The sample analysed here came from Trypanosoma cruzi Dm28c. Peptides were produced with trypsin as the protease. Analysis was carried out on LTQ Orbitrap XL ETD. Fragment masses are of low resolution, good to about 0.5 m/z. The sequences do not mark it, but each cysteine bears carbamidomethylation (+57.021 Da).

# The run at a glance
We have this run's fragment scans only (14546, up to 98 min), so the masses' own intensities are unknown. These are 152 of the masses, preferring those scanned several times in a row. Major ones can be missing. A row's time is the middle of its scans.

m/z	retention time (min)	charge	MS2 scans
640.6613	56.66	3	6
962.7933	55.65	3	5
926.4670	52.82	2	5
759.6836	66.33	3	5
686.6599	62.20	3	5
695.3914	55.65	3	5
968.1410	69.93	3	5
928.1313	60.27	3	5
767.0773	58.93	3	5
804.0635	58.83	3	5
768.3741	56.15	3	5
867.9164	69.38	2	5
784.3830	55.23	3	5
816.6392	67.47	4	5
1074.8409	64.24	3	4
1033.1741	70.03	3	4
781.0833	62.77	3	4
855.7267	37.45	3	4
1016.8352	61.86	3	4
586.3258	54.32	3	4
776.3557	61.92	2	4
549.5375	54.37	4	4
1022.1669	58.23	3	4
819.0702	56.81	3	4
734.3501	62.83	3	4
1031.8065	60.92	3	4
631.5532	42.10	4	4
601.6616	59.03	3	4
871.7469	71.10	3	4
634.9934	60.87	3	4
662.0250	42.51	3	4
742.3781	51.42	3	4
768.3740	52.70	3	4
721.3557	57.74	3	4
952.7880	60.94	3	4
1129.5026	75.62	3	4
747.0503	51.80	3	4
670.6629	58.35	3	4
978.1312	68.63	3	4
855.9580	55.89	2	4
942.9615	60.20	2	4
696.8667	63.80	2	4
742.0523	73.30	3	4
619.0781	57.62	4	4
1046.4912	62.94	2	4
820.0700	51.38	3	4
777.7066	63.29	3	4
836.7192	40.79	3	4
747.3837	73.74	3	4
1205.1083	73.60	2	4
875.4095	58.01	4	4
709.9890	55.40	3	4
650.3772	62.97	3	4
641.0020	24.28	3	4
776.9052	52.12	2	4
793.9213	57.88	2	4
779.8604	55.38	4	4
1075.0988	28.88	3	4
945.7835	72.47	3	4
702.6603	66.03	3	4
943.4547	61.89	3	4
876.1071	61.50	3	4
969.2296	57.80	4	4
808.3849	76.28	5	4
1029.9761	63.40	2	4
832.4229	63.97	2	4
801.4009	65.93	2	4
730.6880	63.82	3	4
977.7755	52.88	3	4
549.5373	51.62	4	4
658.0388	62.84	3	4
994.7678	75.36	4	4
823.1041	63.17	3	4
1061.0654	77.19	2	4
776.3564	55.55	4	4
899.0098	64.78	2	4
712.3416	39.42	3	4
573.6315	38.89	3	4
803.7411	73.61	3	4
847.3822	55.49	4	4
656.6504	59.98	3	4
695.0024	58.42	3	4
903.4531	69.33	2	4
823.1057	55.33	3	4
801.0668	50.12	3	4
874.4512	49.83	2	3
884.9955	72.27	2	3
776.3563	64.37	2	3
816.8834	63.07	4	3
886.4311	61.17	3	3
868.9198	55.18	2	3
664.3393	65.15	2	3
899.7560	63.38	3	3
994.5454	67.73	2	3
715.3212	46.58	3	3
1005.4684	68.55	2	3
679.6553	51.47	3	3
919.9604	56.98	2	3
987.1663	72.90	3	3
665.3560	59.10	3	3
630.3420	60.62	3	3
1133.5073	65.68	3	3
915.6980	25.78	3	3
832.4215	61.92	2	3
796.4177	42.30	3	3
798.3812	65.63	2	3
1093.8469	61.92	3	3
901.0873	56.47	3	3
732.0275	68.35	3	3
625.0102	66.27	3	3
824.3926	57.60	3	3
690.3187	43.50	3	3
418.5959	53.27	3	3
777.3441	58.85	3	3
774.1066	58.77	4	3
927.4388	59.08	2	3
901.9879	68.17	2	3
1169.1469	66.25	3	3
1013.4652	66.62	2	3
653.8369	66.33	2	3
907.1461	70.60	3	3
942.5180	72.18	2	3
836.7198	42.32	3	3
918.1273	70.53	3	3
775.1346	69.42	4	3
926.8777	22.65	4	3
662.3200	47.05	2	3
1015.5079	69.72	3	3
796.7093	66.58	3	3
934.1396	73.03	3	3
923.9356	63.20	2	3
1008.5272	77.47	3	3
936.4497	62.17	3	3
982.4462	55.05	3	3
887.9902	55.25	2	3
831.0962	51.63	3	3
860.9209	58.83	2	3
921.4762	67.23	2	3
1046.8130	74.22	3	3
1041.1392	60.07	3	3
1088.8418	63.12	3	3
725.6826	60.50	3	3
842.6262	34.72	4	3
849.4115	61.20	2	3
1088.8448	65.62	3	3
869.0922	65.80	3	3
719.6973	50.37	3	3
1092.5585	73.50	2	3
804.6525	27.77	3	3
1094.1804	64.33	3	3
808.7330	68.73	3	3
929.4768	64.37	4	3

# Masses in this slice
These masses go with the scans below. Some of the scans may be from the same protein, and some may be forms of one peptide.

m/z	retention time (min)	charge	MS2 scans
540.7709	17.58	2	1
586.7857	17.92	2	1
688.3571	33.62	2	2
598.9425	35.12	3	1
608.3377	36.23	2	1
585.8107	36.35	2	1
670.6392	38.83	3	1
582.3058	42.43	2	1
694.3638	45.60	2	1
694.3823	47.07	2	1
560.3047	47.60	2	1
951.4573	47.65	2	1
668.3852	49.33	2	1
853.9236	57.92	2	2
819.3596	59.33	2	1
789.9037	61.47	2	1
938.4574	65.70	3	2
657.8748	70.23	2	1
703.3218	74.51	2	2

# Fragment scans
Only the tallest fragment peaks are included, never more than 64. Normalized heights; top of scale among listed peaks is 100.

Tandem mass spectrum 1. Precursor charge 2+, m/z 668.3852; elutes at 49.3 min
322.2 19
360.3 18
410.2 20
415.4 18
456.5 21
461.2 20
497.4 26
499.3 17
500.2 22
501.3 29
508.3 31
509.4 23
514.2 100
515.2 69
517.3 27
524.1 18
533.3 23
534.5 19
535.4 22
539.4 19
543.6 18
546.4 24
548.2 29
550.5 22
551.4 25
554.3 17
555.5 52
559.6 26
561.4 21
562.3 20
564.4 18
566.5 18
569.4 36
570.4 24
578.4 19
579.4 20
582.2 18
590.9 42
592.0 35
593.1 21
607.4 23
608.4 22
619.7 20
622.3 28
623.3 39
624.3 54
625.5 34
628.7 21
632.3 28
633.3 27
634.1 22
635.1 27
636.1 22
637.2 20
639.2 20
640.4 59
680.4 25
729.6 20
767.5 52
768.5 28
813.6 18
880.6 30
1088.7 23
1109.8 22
Sequence: LITQLSTAGYLR
Assignment confidence: almost certain
Peaks accounted for:
322.2 19 ?
360.3 18 ?
410.2 20 ?
415.4 18 ?
456.5 21 b4
461.2 20 ?
497.4 26 ?
499.3 17 ?
500.2 22 ?
501.3 29 ?
508.3 31 y4
509.4 23 ?
514.2 100 ?
515.2 69 ?
517.3 27 ?
524.1 18 ?
533.3 23 ?
534.5 19 ?
535.4 22 ?
539.4 19 ?
543.6 18 ?
546.4 24 ?
548.2 29 ?
550.5 22 ?
551.4 25 b5-H2O
554.3 17 ?
555.5 52 y10(2+)
559.6 26 ?
561.4 21 y5-H2O
562.3 20 ?
564.4 18 ?
566.5 18 ?
569.4 36 b5
570.4 24 ?
578.4 19 ?
579.4 20 y5
582.2 18 ?
590.9 42 ?
592.0 35 ?
593.1 21 ?
607.4 23 ?
608.4 22 ?
619.7 20 ?
622.3 28 ?
623.3 39 ?
624.3 54 ?
625.5 34 ?
628.7 21 ?
632.3 28 ?
633.3 27 ?
634.1 22 ?
635.1 27 ?
636.1 22 ?
637.2 20 ?
639.2 20 ?
640.4 59 ?
680.4 25 y6
729.6 20 ?
767.5 52 y7
768.5 28 y7 M+1
813.6 18 ?
880.6 30 y8
1088.7 23 ?
1109.8 22 y10

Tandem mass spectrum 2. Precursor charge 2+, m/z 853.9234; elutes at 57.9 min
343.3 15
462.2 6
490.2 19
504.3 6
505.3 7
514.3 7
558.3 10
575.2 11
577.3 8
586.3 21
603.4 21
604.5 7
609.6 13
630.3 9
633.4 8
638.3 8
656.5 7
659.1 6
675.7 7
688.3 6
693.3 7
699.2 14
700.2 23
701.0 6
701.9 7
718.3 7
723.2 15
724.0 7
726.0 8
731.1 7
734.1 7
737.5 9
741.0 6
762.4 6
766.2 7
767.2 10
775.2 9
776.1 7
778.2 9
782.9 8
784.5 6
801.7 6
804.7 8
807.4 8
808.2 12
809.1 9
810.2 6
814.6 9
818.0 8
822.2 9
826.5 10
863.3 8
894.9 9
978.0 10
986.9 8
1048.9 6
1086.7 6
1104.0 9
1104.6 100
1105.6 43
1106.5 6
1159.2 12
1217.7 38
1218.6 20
Sequence: DNLFLPNM(+15.99)LEAAGTGK
Assignment confidence: highly likely
Peaks accounted for:
343.3 15 b3
462.2 6 a4
490.2 19 b4
504.3 6 y6
505.3 7 ?
514.3 7 ?
558.3 10 ?
575.2 11 ?
577.3 8 ?
586.3 21 b5-NH3
603.4 21 b5
604.5 7 b5 M+1
609.6 13 y12(2+)
630.3 9 ?
633.4 8 y7
638.3 8 ?
656.5 7 ?
659.1 6 ?
675.7 7 ?
688.3 6 ?
693.3 7 ?
699.2 14 ?
700.2 23 ?
701.0 6 ?
701.9 7 ?
718.3 7 ?
723.2 15 ?
724.0 7 ?
726.0 8 ?
731.1 7 ?
734.1 7 ?
737.5 9 ?
741.0 6 ?
762.4 6 ?
766.2 7 ?
767.2 10 ?
775.2 9 ?
776.1 7 ?
778.2 9 ?
782.9 8 ?
784.5 6 ?
801.7 6 ?
804.7 8 ?
807.4 8 ?
808.2 12 ?
809.1 9 ?
810.2 6 ?
814.6 9 ?
818.0 8 ?
822.2 9 ?
826.5 10 ?
863.3 8 ?
894.9 9 ?
978.0 10 ?
986.9 8 ?
1048.9 6 ?
1086.7 6 ?
1104.0 9 ?
1104.6 100 y11
1105.6 43 y11 M+1
1106.5 6 ?
1159.2 12 ?
1217.7 38 y12
1218.6 20 y12 M+1

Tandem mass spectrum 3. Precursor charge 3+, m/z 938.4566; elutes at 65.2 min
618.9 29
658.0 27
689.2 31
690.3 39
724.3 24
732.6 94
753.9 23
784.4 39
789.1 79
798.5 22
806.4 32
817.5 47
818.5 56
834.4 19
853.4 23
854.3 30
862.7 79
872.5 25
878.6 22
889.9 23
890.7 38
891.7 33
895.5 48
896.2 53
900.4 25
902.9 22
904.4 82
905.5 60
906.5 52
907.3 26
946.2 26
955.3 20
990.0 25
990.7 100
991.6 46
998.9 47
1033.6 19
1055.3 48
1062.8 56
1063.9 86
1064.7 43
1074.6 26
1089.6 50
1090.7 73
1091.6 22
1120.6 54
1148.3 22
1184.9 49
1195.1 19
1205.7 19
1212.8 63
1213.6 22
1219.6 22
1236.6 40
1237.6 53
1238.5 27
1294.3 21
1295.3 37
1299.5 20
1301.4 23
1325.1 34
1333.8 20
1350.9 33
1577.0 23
Sequence: no reliable match

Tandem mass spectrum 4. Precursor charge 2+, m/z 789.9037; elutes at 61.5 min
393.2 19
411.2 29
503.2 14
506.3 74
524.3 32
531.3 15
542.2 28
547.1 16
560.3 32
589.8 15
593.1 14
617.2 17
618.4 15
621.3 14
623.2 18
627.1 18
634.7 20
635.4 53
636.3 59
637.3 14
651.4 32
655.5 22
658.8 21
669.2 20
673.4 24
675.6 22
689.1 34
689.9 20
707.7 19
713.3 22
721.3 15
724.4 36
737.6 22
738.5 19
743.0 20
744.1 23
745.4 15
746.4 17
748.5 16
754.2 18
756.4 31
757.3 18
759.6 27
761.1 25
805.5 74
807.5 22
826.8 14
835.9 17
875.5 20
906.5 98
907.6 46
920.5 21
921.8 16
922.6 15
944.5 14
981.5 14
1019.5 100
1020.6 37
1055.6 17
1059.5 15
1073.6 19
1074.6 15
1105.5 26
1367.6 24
Sequence: EDTTIITGLESPFR
Assignment confidence: almost certain
Peaks accounted for:
393.2 19 ?
411.2 29 ?
503.2 14 ?
506.3 74 y4
524.3 32 ?
531.3 15 ?
542.2 28 b5-H2O
547.1 16 ?
560.3 32 b5
589.8 15 ?
593.1 14 ?
617.2 17 ?
618.4 15 ?
621.3 14 ?
623.2 18 ?
627.1 18 ?
634.7 20 ?
635.4 53 y5
636.3 59 ?
637.3 14 ?
651.4 32 ?
655.5 22 ?
658.8 21 ?
669.2 20 ?
673.4 24 b6
675.6 22 ?
689.1 34 ?
689.9 20 ?
707.7 19 ?
713.3 22 ?
721.3 15 ?
724.4 36 ?
737.6 22 ?
738.5 19 ?
743.0 20 ?
744.1 23 ?
745.4 15 ?
746.4 17 ?
748.5 16 y6
754.2 18 ?
756.4 31 b7-H2O
757.3 18 b7-H2O M+1
759.6 27 ?
761.1 25 ?
805.5 74 y7
807.5 22 ?
826.8 14 ?
835.9 17 ?
875.5 20 ?
906.5 98 y8
907.6 46 y8 M+1
920.5 21 ?
921.8 16 ?
922.6 15 ?
944.5 14 b9
981.5 14 ?
1019.5 100 y9
1020.6 37 y9 M+1
1055.6 17 b10-H2O
1059.5 15 ?
1073.6 19 b10
1074.6 15 b10 M+1
1105.5 26 ?
1367.6 24 ?

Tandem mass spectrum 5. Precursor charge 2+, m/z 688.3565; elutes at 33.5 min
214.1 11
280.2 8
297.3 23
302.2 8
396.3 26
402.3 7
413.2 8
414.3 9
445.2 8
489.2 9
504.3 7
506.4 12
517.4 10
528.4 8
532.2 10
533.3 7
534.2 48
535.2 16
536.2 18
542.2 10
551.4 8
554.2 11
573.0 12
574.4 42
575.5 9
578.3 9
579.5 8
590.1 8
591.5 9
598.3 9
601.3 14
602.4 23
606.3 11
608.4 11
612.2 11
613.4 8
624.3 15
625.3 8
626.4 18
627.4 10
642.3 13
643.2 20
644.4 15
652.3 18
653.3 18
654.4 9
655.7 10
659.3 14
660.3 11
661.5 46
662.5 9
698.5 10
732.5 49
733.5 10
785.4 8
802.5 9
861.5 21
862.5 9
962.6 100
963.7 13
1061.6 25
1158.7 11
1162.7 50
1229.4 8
Sequence: NVTVTEASGDIAAK
Assignment confidence: almost certain
Peaks accounted for:
214.1 11 b2
280.2 8 ?
297.3 23 b3-H2O
302.2 8 ?
396.3 26 b4-H2O
402.3 7 y4
413.2 8 ?
414.3 9 b4
445.2 8 ?
489.2 9 ?
504.3 7 ?
506.4 12 ?
517.4 10 y5
528.4 8 ?
532.2 10 ?
533.3 7 ?
534.2 48 ?
535.2 16 ?
536.2 18 ?
542.2 10 ?
551.4 8 ?
554.2 11 ?
573.0 12 ?
574.4 42 y6
575.5 9 y6 M+1
578.3 9 ?
579.5 8 ?
590.1 8 ?
591.5 9 ?
598.3 9 ?
601.3 14 ?
602.4 23 ?
606.3 11 ?
608.4 11 ?
612.2 11 ?
613.4 8 ?
624.3 15 ?
625.3 8 ?
626.4 18 b6-H2O
627.4 10 ?
642.3 13 ?
643.2 20 ?
644.4 15 ?
652.3 18 ?
653.3 18 ?
654.4 9 ?
655.7 10 ?
659.3 14 ?
660.3 11 ?
661.5 46 y7
662.5 9 y7 M+1
698.5 10 b7-NH3
732.5 49 y8
733.5 10 y8 M+1
785.4 8 b8-NH3
802.5 9 b8
861.5 21 y9
862.5 9 y9 M+1
962.6 100 y10
963.7 13 y10 M+1
1061.6 25 y11
1158.7 11 b12
1162.7 50 y12
1229.4 8 ?

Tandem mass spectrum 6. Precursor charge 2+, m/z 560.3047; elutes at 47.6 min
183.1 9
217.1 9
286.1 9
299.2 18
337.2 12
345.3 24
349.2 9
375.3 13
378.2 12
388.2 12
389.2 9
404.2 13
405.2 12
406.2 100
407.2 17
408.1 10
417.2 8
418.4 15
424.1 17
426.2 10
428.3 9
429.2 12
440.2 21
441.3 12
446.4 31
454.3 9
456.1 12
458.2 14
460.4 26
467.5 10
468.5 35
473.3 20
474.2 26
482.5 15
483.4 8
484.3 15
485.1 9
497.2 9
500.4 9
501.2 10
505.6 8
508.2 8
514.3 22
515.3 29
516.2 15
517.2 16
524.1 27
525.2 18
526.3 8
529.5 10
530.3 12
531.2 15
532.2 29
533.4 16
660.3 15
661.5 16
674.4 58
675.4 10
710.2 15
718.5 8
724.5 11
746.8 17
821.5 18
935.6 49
Sequence: AINFLTDPTK
Assignment confidence: more likely than not
Peaks accounted for:
183.1 9 ?
217.1 9 ?
286.1 9 ?
299.2 18 b3
337.2 12 ?
345.3 24 y3
349.2 9 ?
375.3 13 ?
378.2 12 ?
388.2 12 ?
389.2 9 ?
404.2 13 ?
405.2 12 ?
406.2 100 ?
407.2 17 ?
408.1 10 ?
417.2 8 ?
418.4 15 a4
424.1 17 ?
426.2 10 ?
428.3 9 b4-H2O
429.2 12 b4-NH3
440.2 21 ?
441.3 12 ?
446.4 31 b4
454.3 9 ?
456.1 12 ?
458.2 14 ?
460.4 26 y4
467.5 10 ?
468.5 35 y8(2+)
473.3 20 ?
474.2 26 ?
482.5 15 ?
483.4 8 ?
484.3 15 ?
485.1 9 ?
497.2 9 ?
500.4 9 ?
501.2 10 ?
505.6 8 ?
508.2 8 ?
514.3 22 ?
515.3 29 ?
516.2 15 ?
517.2 16 ?
524.1 27 ?
525.2 18 ?
526.3 8 ?
529.5 10 ?
530.3 12 ?
531.2 15 ?
532.2 29 ?
533.4 16 ?
660.3 15 ?
661.5 16 ?
674.4 58 y6
675.4 10 y6 M+1
710.2 15 ?
718.5 8 ?
724.5 11 ?
746.8 17 ?
821.5 18 y7
935.6 49 y8

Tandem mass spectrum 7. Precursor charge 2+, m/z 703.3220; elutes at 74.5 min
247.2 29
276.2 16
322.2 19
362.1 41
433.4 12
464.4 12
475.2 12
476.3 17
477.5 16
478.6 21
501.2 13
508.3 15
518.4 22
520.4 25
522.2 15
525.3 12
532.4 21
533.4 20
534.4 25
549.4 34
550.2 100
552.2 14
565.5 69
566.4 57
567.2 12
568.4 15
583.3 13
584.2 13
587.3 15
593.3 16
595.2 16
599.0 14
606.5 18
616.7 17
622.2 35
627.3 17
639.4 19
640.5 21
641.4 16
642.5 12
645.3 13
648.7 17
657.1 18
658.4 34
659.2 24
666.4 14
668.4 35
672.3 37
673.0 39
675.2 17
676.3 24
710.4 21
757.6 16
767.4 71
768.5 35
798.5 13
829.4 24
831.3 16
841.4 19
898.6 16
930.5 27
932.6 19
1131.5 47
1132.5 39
Sequence: none found

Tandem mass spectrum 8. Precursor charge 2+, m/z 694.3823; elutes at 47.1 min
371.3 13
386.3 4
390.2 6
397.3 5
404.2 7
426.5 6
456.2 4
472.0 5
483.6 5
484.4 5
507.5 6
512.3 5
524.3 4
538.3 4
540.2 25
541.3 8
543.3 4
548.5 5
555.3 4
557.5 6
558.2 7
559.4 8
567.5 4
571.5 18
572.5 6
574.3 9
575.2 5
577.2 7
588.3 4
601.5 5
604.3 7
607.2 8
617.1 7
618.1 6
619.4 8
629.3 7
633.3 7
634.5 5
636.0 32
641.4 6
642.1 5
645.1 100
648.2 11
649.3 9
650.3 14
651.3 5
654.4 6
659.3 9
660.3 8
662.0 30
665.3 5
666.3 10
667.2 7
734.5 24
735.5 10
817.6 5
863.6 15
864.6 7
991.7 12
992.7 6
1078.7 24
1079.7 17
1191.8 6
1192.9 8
Sequence: VPLSQEYSLPVR
Assignment confidence: almost certain
Peaks accounted for:
371.3 13 y3
386.3 4 ?
390.2 6 ?
397.3 5 b4
404.2 7 ?
426.5 6 ?
456.2 4 ?
472.0 5 ?
483.6 5 ?
484.4 5 y4
507.5 6 b5-H2O
512.3 5 ?
524.3 4 ?
538.3 4 ?
540.2 25 y9(2+)
541.3 8 ?
543.3 4 ?
548.5 5 ?
555.3 4 ?
557.5 6 ?
558.2 7 ?
559.4 8 ?
567.5 4 ?
571.5 18 y5
572.5 6 y5 M+1
574.3 9 ?
575.2 5 ?
577.2 7 ?
588.3 4 ?
601.5 5 ?
604.3 7 ?
607.2 8 ?
617.1 7 ?
618.1 6 ?
619.4 8 ?
629.3 7 ?
633.3 7 ?
634.5 5 ?
636.0 32 y11-H2O(2+)
641.4 6 ?
642.1 5 ?
645.1 100 y11(2+)
648.2 11 ?
649.3 9 ?
650.3 14 ?
651.3 5 ?
654.4 6 b6
659.3 9 ?
660.3 8 ?
662.0 30 ?
665.3 5 ?
666.3 10 ?
667.2 7 ?
734.5 24 y6
735.5 10 y6 M+1
817.6 5 b7
863.6 15 y7
864.6 7 y7 M+1
991.7 12 y8
992.7 6 y8 M+1
1078.7 24 y9
1079.7 17 y9 M+1
1191.8 6 y10
1192.9 8 ?

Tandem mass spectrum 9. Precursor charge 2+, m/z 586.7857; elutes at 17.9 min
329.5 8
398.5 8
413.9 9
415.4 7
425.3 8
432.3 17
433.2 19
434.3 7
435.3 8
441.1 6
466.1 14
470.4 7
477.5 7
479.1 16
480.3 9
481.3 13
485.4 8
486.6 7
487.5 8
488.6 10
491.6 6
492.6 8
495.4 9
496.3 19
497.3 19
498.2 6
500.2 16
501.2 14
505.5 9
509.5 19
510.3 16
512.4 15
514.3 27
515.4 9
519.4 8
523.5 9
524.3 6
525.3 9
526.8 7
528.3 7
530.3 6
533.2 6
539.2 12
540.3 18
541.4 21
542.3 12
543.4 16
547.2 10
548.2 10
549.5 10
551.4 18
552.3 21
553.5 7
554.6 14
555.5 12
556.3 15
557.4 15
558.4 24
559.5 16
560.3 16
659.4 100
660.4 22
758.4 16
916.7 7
Sequence: GQASAVPQGDSR
Assignment confidence: highly likely
Peaks accounted for:
329.5 8 ?
398.5 8 ?
413.9 9 ?
415.4 7 ?
425.3 8 ?
432.3 17 ?
433.2 19 ?
434.3 7 ?
435.3 8 ?
441.1 6 ?
466.1 14 ?
470.4 7 ?
477.5 7 ?
479.1 16 ?
480.3 9 ?
481.3 13 ?
485.4 8 ?
486.6 7 ?
487.5 8 ?
488.6 10 ?
491.6 6 ?
492.6 8 ?
495.4 9 ?
496.3 19 b6-H2O
497.3 19 ?
498.2 6 ?
500.2 16 ?
501.2 14 ?
505.5 9 ?
509.5 19 ?
510.3 16 ?
512.4 15 ?
514.3 27 b6
515.4 9 b6 M+1
519.4 8 ?
523.5 9 ?
524.3 6 ?
525.3 9 ?
526.8 7 ?
528.3 7 ?
530.3 6 ?
533.2 6 ?
539.2 12 ?
540.3 18 ?
541.4 21 ?
542.3 12 ?
543.4 16 ?
547.2 10 ?
548.2 10 ?
549.5 10 ?
551.4 18 ?
552.3 21 ?
553.5 7 ?
554.6 14 ?
555.5 12 ?
556.3 15 ?
557.4 15 ?
558.4 24 y11(2+)
559.5 16 ?
560.3 16 ?
659.4 100 y6
660.4 22 y6 M+1
758.4 16 y7
916.7 7 ?

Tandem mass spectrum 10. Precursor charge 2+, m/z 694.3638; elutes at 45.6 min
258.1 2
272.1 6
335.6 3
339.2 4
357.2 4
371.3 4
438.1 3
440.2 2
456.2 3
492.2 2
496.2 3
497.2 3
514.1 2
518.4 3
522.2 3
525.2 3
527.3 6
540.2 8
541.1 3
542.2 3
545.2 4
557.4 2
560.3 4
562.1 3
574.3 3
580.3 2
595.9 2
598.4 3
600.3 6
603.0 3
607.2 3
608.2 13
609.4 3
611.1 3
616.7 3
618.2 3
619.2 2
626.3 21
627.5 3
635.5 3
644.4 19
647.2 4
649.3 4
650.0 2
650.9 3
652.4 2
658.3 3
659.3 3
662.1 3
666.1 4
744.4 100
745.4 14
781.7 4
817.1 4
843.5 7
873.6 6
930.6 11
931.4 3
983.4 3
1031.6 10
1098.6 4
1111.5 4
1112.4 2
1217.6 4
Sequence: VAGETSVPEFVPR
Assignment confidence: almost certain
Peaks accounted for:
258.1 2 ?
272.1 6 y2
335.6 3 ?
339.2 4 b4-H2O
357.2 4 b4
371.3 4 y3
438.1 3 ?
440.2 2 b5-H2O
456.2 3 ?
492.2 2 ?
496.2 3 ?
497.2 3 ?
514.1 2 ?
518.4 3 y4
522.2 3 ?
525.2 3 ?
527.3 6 b6-H2O
540.2 8 ?
541.1 3 ?
542.2 3 ?
545.2 4 b6
557.4 2 ?
560.3 4 ?
562.1 3 ?
574.3 3 ?
580.3 2 ?
595.9 2 ?
598.4 3 ?
600.3 6 ?
603.0 3 ?
607.2 3 ?
608.2 13 ?
609.4 3 ?
611.1 3 ?
616.7 3 ?
618.2 3 ?
619.2 2 ?
626.3 21 b7-H2O
627.5 3 ?
635.5 3 ?
644.4 19 b7
647.2 4 ?
649.3 4 ?
650.0 2 ?
650.9 3 ?
652.4 2 ?
658.3 3 ?
659.3 3 ?
662.1 3 ?
666.1 4 ?
744.4 100 y6
745.4 14 y6 M+1
781.7 4 ?
817.1 4 ?
843.5 7 y7
873.6 6 ?
930.6 11 y8
931.4 3 ?
983.4 3 ?
1031.6 10 y9
1098.6 4 b11-H2O
1111.5 4 ?
1112.4 2 ?
1217.6 4 y11

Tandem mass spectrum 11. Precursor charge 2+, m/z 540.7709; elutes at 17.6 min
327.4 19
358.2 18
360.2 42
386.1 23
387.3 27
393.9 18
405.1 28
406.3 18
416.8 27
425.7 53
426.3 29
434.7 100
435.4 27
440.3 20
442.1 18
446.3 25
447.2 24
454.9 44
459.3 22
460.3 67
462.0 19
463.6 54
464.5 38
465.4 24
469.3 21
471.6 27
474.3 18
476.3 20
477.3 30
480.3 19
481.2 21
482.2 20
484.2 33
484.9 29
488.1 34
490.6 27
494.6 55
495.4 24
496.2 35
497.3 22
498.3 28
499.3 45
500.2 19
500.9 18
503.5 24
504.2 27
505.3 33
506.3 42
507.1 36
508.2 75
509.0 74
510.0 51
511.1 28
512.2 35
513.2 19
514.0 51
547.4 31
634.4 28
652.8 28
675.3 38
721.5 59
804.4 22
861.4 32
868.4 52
Sequence: LVM(+15.99)SSSPSTR
Assignment confidence: highly likely
Peaks accounted for:
327.4 19 ?
358.2 18 ?
360.2 42 b3
386.1 23 ?
387.3 27 ?
393.9 18 ?
405.1 28 ?
406.3 18 ?
416.8 27 ?
425.7 53 ?
426.3 29 ?
434.7 100 ?
435.4 27 ?
440.3 20 ?
442.1 18 ?
446.3 25 ?
447.2 24 b4
454.9 44 ?
459.3 22 ?
460.3 67 y4
462.0 19 ?
463.6 54 ?
464.5 38 ?
465.4 24 ?
469.3 21 ?
471.6 27 ?
474.3 18 ?
476.3 20 ?
477.3 30 ?
480.3 19 ?
481.2 21 ?
482.2 20 ?
484.2 33 y9(2+)
484.9 29 ?
488.1 34 ?
490.6 27 ?
494.6 55 ?
495.4 24 ?
496.2 35 ?
497.3 22 ?
498.3 28 ?
499.3 45 ?
500.2 19 ?
500.9 18 ?
503.5 24 ?
504.2 27 ?
505.3 33 ?
506.3 42 ?
507.1 36 ?
508.2 75 ?
509.0 74 ?
510.0 51 ?
511.1 28 ?
512.2 35 ?
513.2 19 ?
514.0 51 ?
547.4 31 y5
634.4 28 y6
652.8 28 ?
675.3 38 ?
721.5 59 y7
804.4 22 ?
861.4 32 ?
868.4 52 y8

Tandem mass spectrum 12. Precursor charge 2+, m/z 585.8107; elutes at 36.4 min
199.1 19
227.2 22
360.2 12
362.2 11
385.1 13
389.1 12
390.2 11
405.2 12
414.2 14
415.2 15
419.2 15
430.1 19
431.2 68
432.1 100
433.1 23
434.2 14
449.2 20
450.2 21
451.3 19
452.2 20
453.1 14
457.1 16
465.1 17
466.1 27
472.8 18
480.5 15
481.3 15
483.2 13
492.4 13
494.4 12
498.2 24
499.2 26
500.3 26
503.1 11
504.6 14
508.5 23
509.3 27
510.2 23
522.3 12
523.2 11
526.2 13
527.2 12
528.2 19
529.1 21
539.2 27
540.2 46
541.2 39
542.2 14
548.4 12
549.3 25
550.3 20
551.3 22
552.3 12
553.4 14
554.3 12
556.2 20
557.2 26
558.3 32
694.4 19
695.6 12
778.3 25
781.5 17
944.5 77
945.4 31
Sequence: IIYSQFGNTK
Assignment confidence: highly likely
Peaks accounted for:
199.1 19 a2
227.2 22 b2
360.2 12 ?
362.2 11 y3 or a3
385.1 13 ?
389.1 12 ?
390.2 11 ?
405.2 12 ?
414.2 14 ?
415.2 15 ?
419.2 15 y4
430.1 19 ?
431.2 68 ?
432.1 100 ?
433.1 23 ?
434.2 14 ?
449.2 20 a4
450.2 21 ?
451.3 19 ?
452.2 20 ?
453.1 14 ?
457.1 16 ?
465.1 17 ?
466.1 27 ?
472.8 18 y8(2+)
480.5 15 ?
481.3 15 ?
483.2 13 ?
492.4 13 ?
494.4 12 ?
498.2 24 ?
499.2 26 ?
500.3 26 ?
503.1 11 ?
504.6 14 ?
508.5 23 ?
509.3 27 ?
510.2 23 ?
522.3 12 ?
523.2 11 ?
526.2 13 ?
527.2 12 ?
528.2 19 ?
529.1 21 ?
539.2 27 ?
540.2 46 ?
541.2 39 ?
542.2 14 ?
548.4 12 ?
549.3 25 ?
550.3 20 ?
551.3 22 ?
552.3 12 ?
553.4 14 ?
554.3 12 ?
556.2 20 ?
557.2 26 ?
558.3 32 ?
694.4 19 y6
695.6 12 ?
778.3 25 ?
781.5 17 y7
944.5 77 y8
945.4 31 y8 M+1

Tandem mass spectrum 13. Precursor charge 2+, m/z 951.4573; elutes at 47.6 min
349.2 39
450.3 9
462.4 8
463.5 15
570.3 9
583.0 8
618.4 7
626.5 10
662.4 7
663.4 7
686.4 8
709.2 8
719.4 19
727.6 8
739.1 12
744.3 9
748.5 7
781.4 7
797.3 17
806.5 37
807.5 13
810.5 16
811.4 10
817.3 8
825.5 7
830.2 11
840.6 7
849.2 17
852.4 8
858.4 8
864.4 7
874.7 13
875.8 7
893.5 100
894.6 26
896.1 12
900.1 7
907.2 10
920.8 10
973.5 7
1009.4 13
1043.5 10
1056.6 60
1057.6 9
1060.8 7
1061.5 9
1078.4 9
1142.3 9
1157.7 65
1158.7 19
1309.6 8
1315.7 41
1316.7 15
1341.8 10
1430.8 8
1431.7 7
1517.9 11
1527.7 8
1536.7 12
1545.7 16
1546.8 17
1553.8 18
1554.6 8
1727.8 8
Sequence: SVGLDDGTTYSSGSLISSR
Assignment confidence: almost certain
Peaks accounted for:
349.2 39 y3
450.3 9 ?
462.4 8 y4
463.5 15 ?
570.3 9 y11-H2O(2+) or b6-NH3
583.0 8 ?
618.4 7 ?
626.5 10 ?
662.4 7 y6
663.4 7 ?
686.4 8 ?
709.2 8 ?
719.4 19 y7
727.6 8 ?
739.1 12 ?
744.3 9 ?
748.5 7 ?
781.4 7 ?
797.3 17 ?
806.5 37 y8
807.5 13 y8 M+1
810.5 16 ?
811.4 10 ?
817.3 8 ?
825.5 7 ?
830.2 11 y16(2+)
840.6 7 ?
849.2 17 ?
852.4 8 ?
858.4 8 y17(2+)
864.4 7 ?
874.7 13 ?
875.8 7 ?
893.5 100 y9
894.6 26 y9 M+1
896.1 12 ?
900.1 7 ?
907.2 10 ?
920.8 10 ?
973.5 7 ?
1009.4 13 b10
1043.5 10 ?
1056.6 60 y10
1057.6 9 y10 M+1
1060.8 7 ?
1061.5 9 ?
1078.4 9 b11-H2O
1142.3 9 ?
1157.7 65 y11
1158.7 19 y11 M+1
1309.6 8 b14-H2O
1315.7 41 y13
1316.7 15 y13 M+1
1341.8 10 ?
1430.8 8 y14
1431.7 7 y14 M+1
1517.9 11 ?
1527.7 8 y15-H2O
1536.7 12 ?
1545.7 16 y15
1546.8 17 y15 M+1
1553.8 18 b16
1554.6 8 b16 M+1
1727.8 8 b18

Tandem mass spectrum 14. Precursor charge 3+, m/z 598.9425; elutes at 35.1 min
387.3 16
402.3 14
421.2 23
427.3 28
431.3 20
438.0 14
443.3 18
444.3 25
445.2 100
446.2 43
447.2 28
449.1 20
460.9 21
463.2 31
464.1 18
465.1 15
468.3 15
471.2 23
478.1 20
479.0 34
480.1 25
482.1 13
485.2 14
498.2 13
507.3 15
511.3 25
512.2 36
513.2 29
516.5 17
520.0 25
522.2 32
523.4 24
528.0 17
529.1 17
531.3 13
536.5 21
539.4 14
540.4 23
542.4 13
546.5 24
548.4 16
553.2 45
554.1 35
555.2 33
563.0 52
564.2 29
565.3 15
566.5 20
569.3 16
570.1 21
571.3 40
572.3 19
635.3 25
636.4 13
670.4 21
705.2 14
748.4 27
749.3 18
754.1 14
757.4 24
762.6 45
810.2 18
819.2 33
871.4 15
Sequence: TGIDGHELTNSSDSSFK
Assignment confidence: almost certain
Peaks accounted for:
387.3 16 b4
402.3 14 ?
421.2 23 ?
427.3 28 ?
431.3 20 ?
438.0 14 ?
443.3 18 ?
444.3 25 b5
445.2 100 ?
446.2 43 ?
447.2 28 ?
449.1 20 ?
460.9 21 ?
463.2 31 b9(2+)
464.1 18 ?
465.1 15 ?
468.3 15 y4
471.2 23 ?
478.1 20 ?
479.0 34 ?
480.1 25 ?
482.1 13 ?
485.2 14 ?
498.2 13 ?
507.3 15 ?
511.3 25 ?
512.2 36 ?
513.2 29 ?
516.5 17 ?
520.0 25 b10(2+)
522.2 32 ?
523.4 24 ?
528.0 17 ?
529.1 17 ?
531.3 13 ?
536.5 21 ?
539.4 14 ?
540.4 23 ?
542.4 13 ?
546.5 24 ?
548.4 16 ?
553.2 45 ?
554.1 35 ?
555.2 33 ?
563.0 52 ?
564.2 29 ?
565.3 15 ?
566.5 20 ?
569.3 16 ?
570.1 21 ?
571.3 40 ?
572.3 19 ?
635.3 25 ?
636.4 13 ?
670.4 21 y6
705.2 14 ?
748.4 27 ?
749.3 18 ?
754.1 14 ?
757.4 24 y7
762.6 45 y14(2+)
810.2 18 ?
819.2 33 y15(2+)
871.4 15 y8

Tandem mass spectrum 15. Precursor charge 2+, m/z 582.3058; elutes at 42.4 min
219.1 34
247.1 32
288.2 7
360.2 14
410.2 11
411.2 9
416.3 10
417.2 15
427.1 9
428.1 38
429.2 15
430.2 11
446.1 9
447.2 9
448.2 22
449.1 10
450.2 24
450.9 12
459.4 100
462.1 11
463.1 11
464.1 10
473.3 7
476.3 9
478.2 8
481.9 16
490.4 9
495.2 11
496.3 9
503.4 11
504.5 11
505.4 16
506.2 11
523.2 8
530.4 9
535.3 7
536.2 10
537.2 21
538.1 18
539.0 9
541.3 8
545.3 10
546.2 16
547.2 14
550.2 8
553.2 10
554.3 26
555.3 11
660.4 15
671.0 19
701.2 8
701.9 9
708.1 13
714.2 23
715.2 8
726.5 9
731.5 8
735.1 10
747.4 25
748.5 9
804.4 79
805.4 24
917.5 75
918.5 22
Sequence: FVIGSDEQLR
Assignment confidence: almost certain
Peaks accounted for:
219.1 34 a2
247.1 32 b2
288.2 7 y2
360.2 14 b3
410.2 11 ?
411.2 9 ?
416.3 10 y3
417.2 15 b4
427.1 9 ?
428.1 38 ?
429.2 15 ?
430.2 11 ?
446.1 9 ?
447.2 9 ?
448.2 22 ?
449.1 10 ?
450.2 24 ?
450.9 12 ?
459.4 100 y8(2+)
462.1 11 ?
463.1 11 ?
464.1 10 ?
473.3 7 ?
476.3 9 ?
478.2 8 ?
481.9 16 ?
490.4 9 ?
495.2 11 ?
496.3 9 ?
503.4 11 ?
504.5 11 ?
505.4 16 ?
506.2 11 ?
523.2 8 ?
530.4 9 ?
535.3 7 ?
536.2 10 ?
537.2 21 ?
538.1 18 ?
539.0 9 ?
541.3 8 ?
545.3 10 y4
546.2 16 ?
547.2 14 ?
550.2 8 ?
553.2 10 ?
554.3 26 ?
555.3 11 ?
660.4 15 y5
671.0 19 ?
701.2 8 ?
701.9 9 ?
708.1 13 ?
714.2 23 ?
715.2 8 ?
726.5 9 ?
731.5 8 ?
735.1 10 ?
747.4 25 y6
748.5 9 y6 M+1
804.4 79 y7
805.4 24 y7 M+1
917.5 75 y8
918.5 22 y8 M+1

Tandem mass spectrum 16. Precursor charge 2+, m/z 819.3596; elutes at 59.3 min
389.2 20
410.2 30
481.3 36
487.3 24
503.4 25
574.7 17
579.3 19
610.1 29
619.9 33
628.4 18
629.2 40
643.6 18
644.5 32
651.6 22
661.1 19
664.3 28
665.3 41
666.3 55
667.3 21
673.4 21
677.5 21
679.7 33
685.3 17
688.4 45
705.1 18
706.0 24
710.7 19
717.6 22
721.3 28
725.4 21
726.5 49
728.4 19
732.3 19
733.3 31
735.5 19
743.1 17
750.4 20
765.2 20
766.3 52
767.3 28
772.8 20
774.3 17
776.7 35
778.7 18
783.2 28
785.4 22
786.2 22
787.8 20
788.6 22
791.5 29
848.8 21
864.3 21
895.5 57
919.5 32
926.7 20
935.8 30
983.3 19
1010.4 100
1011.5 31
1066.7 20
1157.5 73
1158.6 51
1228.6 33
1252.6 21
Sequence: FDFAFDEDTQQFK
Assignment confidence: almost certain
Peaks accounted for:
389.2 20 ?
410.2 30 b3
481.3 36 b4
487.3 24 ?
503.4 25 ?
574.7 17 ?
579.3 19 y9(2+)
610.1 29 ?
619.9 33 ?
628.4 18 b5
629.2 40 ?
643.6 18 ?
644.5 32 ?
651.6 22 ?
661.1 19 ?
664.3 28 ?
665.3 41 ?
666.3 55 ?
667.3 21 ?
673.4 21 ?
677.5 21 ?
679.7 33 ?
685.3 17 ?
688.4 45 y11(2+)
705.1 18 ?
706.0 24 ?
710.7 19 ?
717.6 22 ?
721.3 28 ?
725.4 21 ?
726.5 49 ?
728.4 19 ?
732.3 19 ?
733.3 31 ?
735.5 19 ?
743.1 17 ?
750.4 20 ?
765.2 20 ?
766.3 52 y6
767.3 28 y6 M+1
772.8 20 ?
774.3 17 ?
776.7 35 ?
778.7 18 ?
783.2 28 ?
785.4 22 ?
786.2 22 ?
787.8 20 ?
788.6 22 ?
791.5 29 ?
848.8 21 ?
864.3 21 ?
895.5 57 y7
919.5 32 ?
926.7 20 ?
935.8 30 ?
983.3 19 ?
1010.4 100 y8
1011.5 31 y8 M+1
1066.7 20 ?
1157.5 73 y9
1158.6 51 y9 M+1
1228.6 33 y10
1252.6 21 ?

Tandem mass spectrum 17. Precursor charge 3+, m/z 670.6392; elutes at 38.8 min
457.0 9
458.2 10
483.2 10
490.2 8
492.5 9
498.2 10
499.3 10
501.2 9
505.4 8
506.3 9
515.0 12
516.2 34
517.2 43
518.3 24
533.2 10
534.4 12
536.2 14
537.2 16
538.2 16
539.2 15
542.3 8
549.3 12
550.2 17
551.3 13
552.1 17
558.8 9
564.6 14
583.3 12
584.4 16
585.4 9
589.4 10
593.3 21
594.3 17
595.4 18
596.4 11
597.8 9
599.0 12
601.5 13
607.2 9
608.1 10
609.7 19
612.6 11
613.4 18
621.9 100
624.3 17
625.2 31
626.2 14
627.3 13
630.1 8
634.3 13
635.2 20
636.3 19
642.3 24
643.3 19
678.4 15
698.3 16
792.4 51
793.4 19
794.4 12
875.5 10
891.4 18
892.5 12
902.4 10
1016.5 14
Sequence: ENKPIVDCYVNCEVDR
Assignment confidence: highly likely
Peaks accounted for:
457.0 9 ?
458.2 10 ?
483.2 10 ?
490.2 8 ?
492.5 9 ?
498.2 10 ?
499.3 10 ?
501.2 9 ?
505.4 8 ?
506.3 9 ?
515.0 12 ?
516.2 34 ?
517.2 43 ?
518.3 24 ?
533.2 10 ?
534.4 12 ?
536.2 14 ?
537.2 16 ?
538.2 16 ?
539.2 15 ?
542.3 8 ?
549.3 12 ?
550.2 17 ?
551.3 13 ?
552.1 17 ?
558.8 9 ?
564.6 14 ?
583.3 12 ?
584.4 16 ?
585.4 9 ?
589.4 10 ?
593.3 21 ?
594.3 17 ?
595.4 18 ?
596.4 11 ?
597.8 9 ?
599.0 12 ?
601.5 13 ?
607.2 9 ?
608.1 10 ?
609.7 19 ?
612.6 11 ?
613.4 18 ?
621.9 100 ?
624.3 17 ?
625.2 31 ?
626.2 14 ?
627.3 13 ?
630.1 8 ?
634.3 13 ?
635.2 20 ?
636.3 19 ?
642.3 24 ?
643.3 19 ?
678.4 15 y5
698.3 16 ?
792.4 51 y6
793.4 19 y6 M+1
794.4 12 ?
875.5 10 ?
891.4 18 y7
892.5 12 y7 M+1
902.4 10 ?
1016.5 14 ?

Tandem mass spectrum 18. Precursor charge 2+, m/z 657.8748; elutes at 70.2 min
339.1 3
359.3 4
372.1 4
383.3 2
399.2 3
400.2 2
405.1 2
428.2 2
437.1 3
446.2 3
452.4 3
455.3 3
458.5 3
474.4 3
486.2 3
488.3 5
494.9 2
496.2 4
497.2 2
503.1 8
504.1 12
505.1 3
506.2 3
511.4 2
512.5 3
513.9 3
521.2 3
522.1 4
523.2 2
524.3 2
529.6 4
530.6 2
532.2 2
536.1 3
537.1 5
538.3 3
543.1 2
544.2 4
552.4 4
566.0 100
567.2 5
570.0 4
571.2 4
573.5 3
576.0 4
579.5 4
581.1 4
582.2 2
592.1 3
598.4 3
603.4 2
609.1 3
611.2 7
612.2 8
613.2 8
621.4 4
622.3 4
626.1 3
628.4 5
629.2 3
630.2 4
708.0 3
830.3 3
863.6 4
Sequence: ALPAVDLFEALR
Assignment confidence: highly likely
Peaks accounted for:
339.1 3 ?
359.3 4 y3
372.1 4 ?
383.3 2 ?
399.2 3 ?
400.2 2 ?
405.1 2 ?
428.2 2 ?
437.1 3 ?
446.2 3 ?
452.4 3 b5
455.3 3 ?
458.5 3 ?
474.4 3 ?
486.2 3 ?
488.3 5 y4
494.9 2 ?
496.2 4 ?
497.2 2 ?
503.1 8 ?
504.1 12 ?
505.1 3 ?
506.2 3 ?
511.4 2 ?
512.5 3 ?
513.9 3 ?
521.2 3 ?
522.1 4 ?
523.2 2 ?
524.3 2 ?
529.6 4 ?
530.6 2 ?
532.2 2 ?
536.1 3 ?
537.1 5 ?
538.3 3 ?
543.1 2 ?
544.2 4 ?
552.4 4 ?
566.0 100 y10(2+)
567.2 5 ?
570.0 4 ?
571.2 4 ?
573.5 3 ?
576.0 4 ?
579.5 4 ?
581.1 4 ?
582.2 2 ?
592.1 3 ?
598.4 3 ?
603.4 2 ?
609.1 3 ?
611.2 7 ?
612.2 8 ?
613.2 8 ?
621.4 4 ?
622.3 4 ?
626.1 3 ?
628.4 5 ?
629.2 3 ?
630.2 4 ?
708.0 3 ?
830.3 3 ?
863.6 4 ?

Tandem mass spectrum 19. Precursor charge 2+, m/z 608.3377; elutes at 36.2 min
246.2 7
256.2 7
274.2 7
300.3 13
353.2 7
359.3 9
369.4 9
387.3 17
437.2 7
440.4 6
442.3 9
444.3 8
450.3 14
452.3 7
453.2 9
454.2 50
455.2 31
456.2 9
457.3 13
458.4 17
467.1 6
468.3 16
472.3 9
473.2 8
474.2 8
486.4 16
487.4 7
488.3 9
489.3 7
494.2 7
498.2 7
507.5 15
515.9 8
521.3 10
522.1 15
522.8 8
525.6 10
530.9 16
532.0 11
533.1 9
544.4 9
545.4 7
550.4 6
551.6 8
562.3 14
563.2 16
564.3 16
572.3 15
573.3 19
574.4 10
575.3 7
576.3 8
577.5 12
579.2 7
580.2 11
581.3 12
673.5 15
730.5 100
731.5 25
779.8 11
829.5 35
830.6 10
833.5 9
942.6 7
Sequence: TTALVGENAIAR
Assignment confidence: about even
Lower-ranked matches: TTALVGENALAR - about even
I/L variants: identical fragment masses.
Fragments explained for the leading candidate:
246.2 7 ?
256.2 7 b3-H2O
274.2 7 b3
300.3 13 ?
353.2 7 ?
359.3 9 y3
369.4 9 b4-H2O
387.3 17 b4
437.2 7 ?
440.4 6 ?
442.3 9 ?
444.3 8 ?
450.3 14 ?
452.3 7 ?
453.2 9 ?
454.2 50 ?
455.2 31 ?
456.2 9 ?
457.3 13 ?
458.4 17 a5
467.1 6 ?
468.3 16 b5-H2O
472.3 9 ?
473.2 8 ?
474.2 8 ?
486.4 16 b5
487.4 7 b5 M+1
488.3 9 ?
489.3 7 ?
494.2 7 ?
498.2 7 ?
507.5 15 y10(2+)
515.9 8 ?
521.3 10 ?
522.1 15 ?
522.8 8 ?
525.6 10 ?
530.9 16 ?
532.0 11 ?
533.1 9 ?
544.4 9 y5
545.4 7 ?
550.4 6 ?
551.6 8 ?
562.3 14 ?
563.2 16 ?
564.3 16 ?
572.3 15 ?
573.3 19 ?
574.4 10 ?
575.3 7 ?
576.3 8 ?
577.5 12 ?
579.2 7 ?
580.2 11 ?
581.3 12 ?
673.5 15 y6
730.5 100 y7
731.5 25 y7 M+1
779.8 11 ?
829.5 35 y8
830.6 10 y8 M+1
833.5 9 ?
942.6 7 ?

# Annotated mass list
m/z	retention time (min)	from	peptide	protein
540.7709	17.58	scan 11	LVM(+15.99)SSSPSTR	NAD(P)-dependent steroid dehydrogenase protein (V5BEU6)
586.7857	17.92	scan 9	GQASAVPQGDSR	Putative retrotransposon hot spot protein (RHS) (A0A2V2WVC5)
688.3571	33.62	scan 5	NVTVTEASGDIAAK	Trypanothione synthetase (V5AYP7)
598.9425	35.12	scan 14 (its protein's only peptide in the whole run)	TGIDGHELTNSSDSSFK	26S proteasome regulatory non-ATPase subunit (V5DLC9) (rests on one peptide)
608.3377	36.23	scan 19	TTALVGENAIAR (I or L uncertain)	Ubiquitin-activating enzyme e1 (V5BB41)
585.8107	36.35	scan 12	IIYSQFGNTK	Ubiquitin-activating enzyme e1 (V5BB41)
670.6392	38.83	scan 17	ENKPIVDCYVNCEVDR	a variant or close relative of Putative retrotransposon hot spot protein (RHS) (A0A2V2WVC5)
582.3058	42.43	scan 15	FVIGSDEQLR	Trypanothione synthetase (V5AYP7)
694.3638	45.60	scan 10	VAGETSVPEFVPR	Ubiquitin-activating enzyme e1 (V5BB41)
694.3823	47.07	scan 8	VPLSQEYSLPVR	FHA domain-containing protein (V5D6I4)
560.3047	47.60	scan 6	AINFLTDPTK (uncertain)	FHA domain-containing protein (V5D6I4), if the peptide is right
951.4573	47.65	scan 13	SVGLDDGTTYSSGSLISSR	Trypanothione synthetase (V5AYP7)
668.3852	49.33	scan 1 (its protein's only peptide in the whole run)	LITQLSTAGYLR	Coatomer subunit gamma (V5DCV8) (rests on one peptide)
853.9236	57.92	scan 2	DNLFLPNM(+15.99)LEAAGTGK	NAD(P)-dependent steroid dehydrogenase protein (V5BEU6)
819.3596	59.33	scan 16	FDFAFDEDTQQFK	Trypanothione synthetase (V5AYP7)
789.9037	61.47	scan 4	EDTTIITGLESPFR	Trypanothione synthetase (V5AYP7)
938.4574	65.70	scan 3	unlabelled	-
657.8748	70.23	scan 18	ALPAVDLFEALR	FHA domain-containing protein (V5D6I4)
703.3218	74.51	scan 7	unlabelled	-

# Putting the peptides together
- Scans 2 and 11: 2 peptides of NAD(P)-dependent steroid dehydrogenase protein (TCDM_09280, V5BEU6). These scans cover residues 136-145 and 210-225 of its 406 residues.
- Scans 4, 5, 13, 15 and 16: 5 peptides of Trypanothione synthetase (TCDM_05464, V5AYP7). These scans cover residues 281-290, 317-329, 354-372, 545-558 and 602-615 of its 647 residues.
- Scans 8 and 18: 2 peptides of FHA domain-containing protein (TCDM_09201, V5D6I4). These scans cover residues 594-605 and 915-926 of its 975 residues. Scan 6 may belong here too.
- Scans 9 and 17: 2 peptides of Putative retrotransposon hot spot protein (RHS) (C3747_53g213, A0A2V2WVC5) or of its close relatives.
- Scans 10, 12 and 19: 3 peptides of Ubiquitin-activating enzyme e1 (TCDM_08968, V5BB41). These scans cover residues 124-135, 756-768 and 980-989 of its 1038 residues.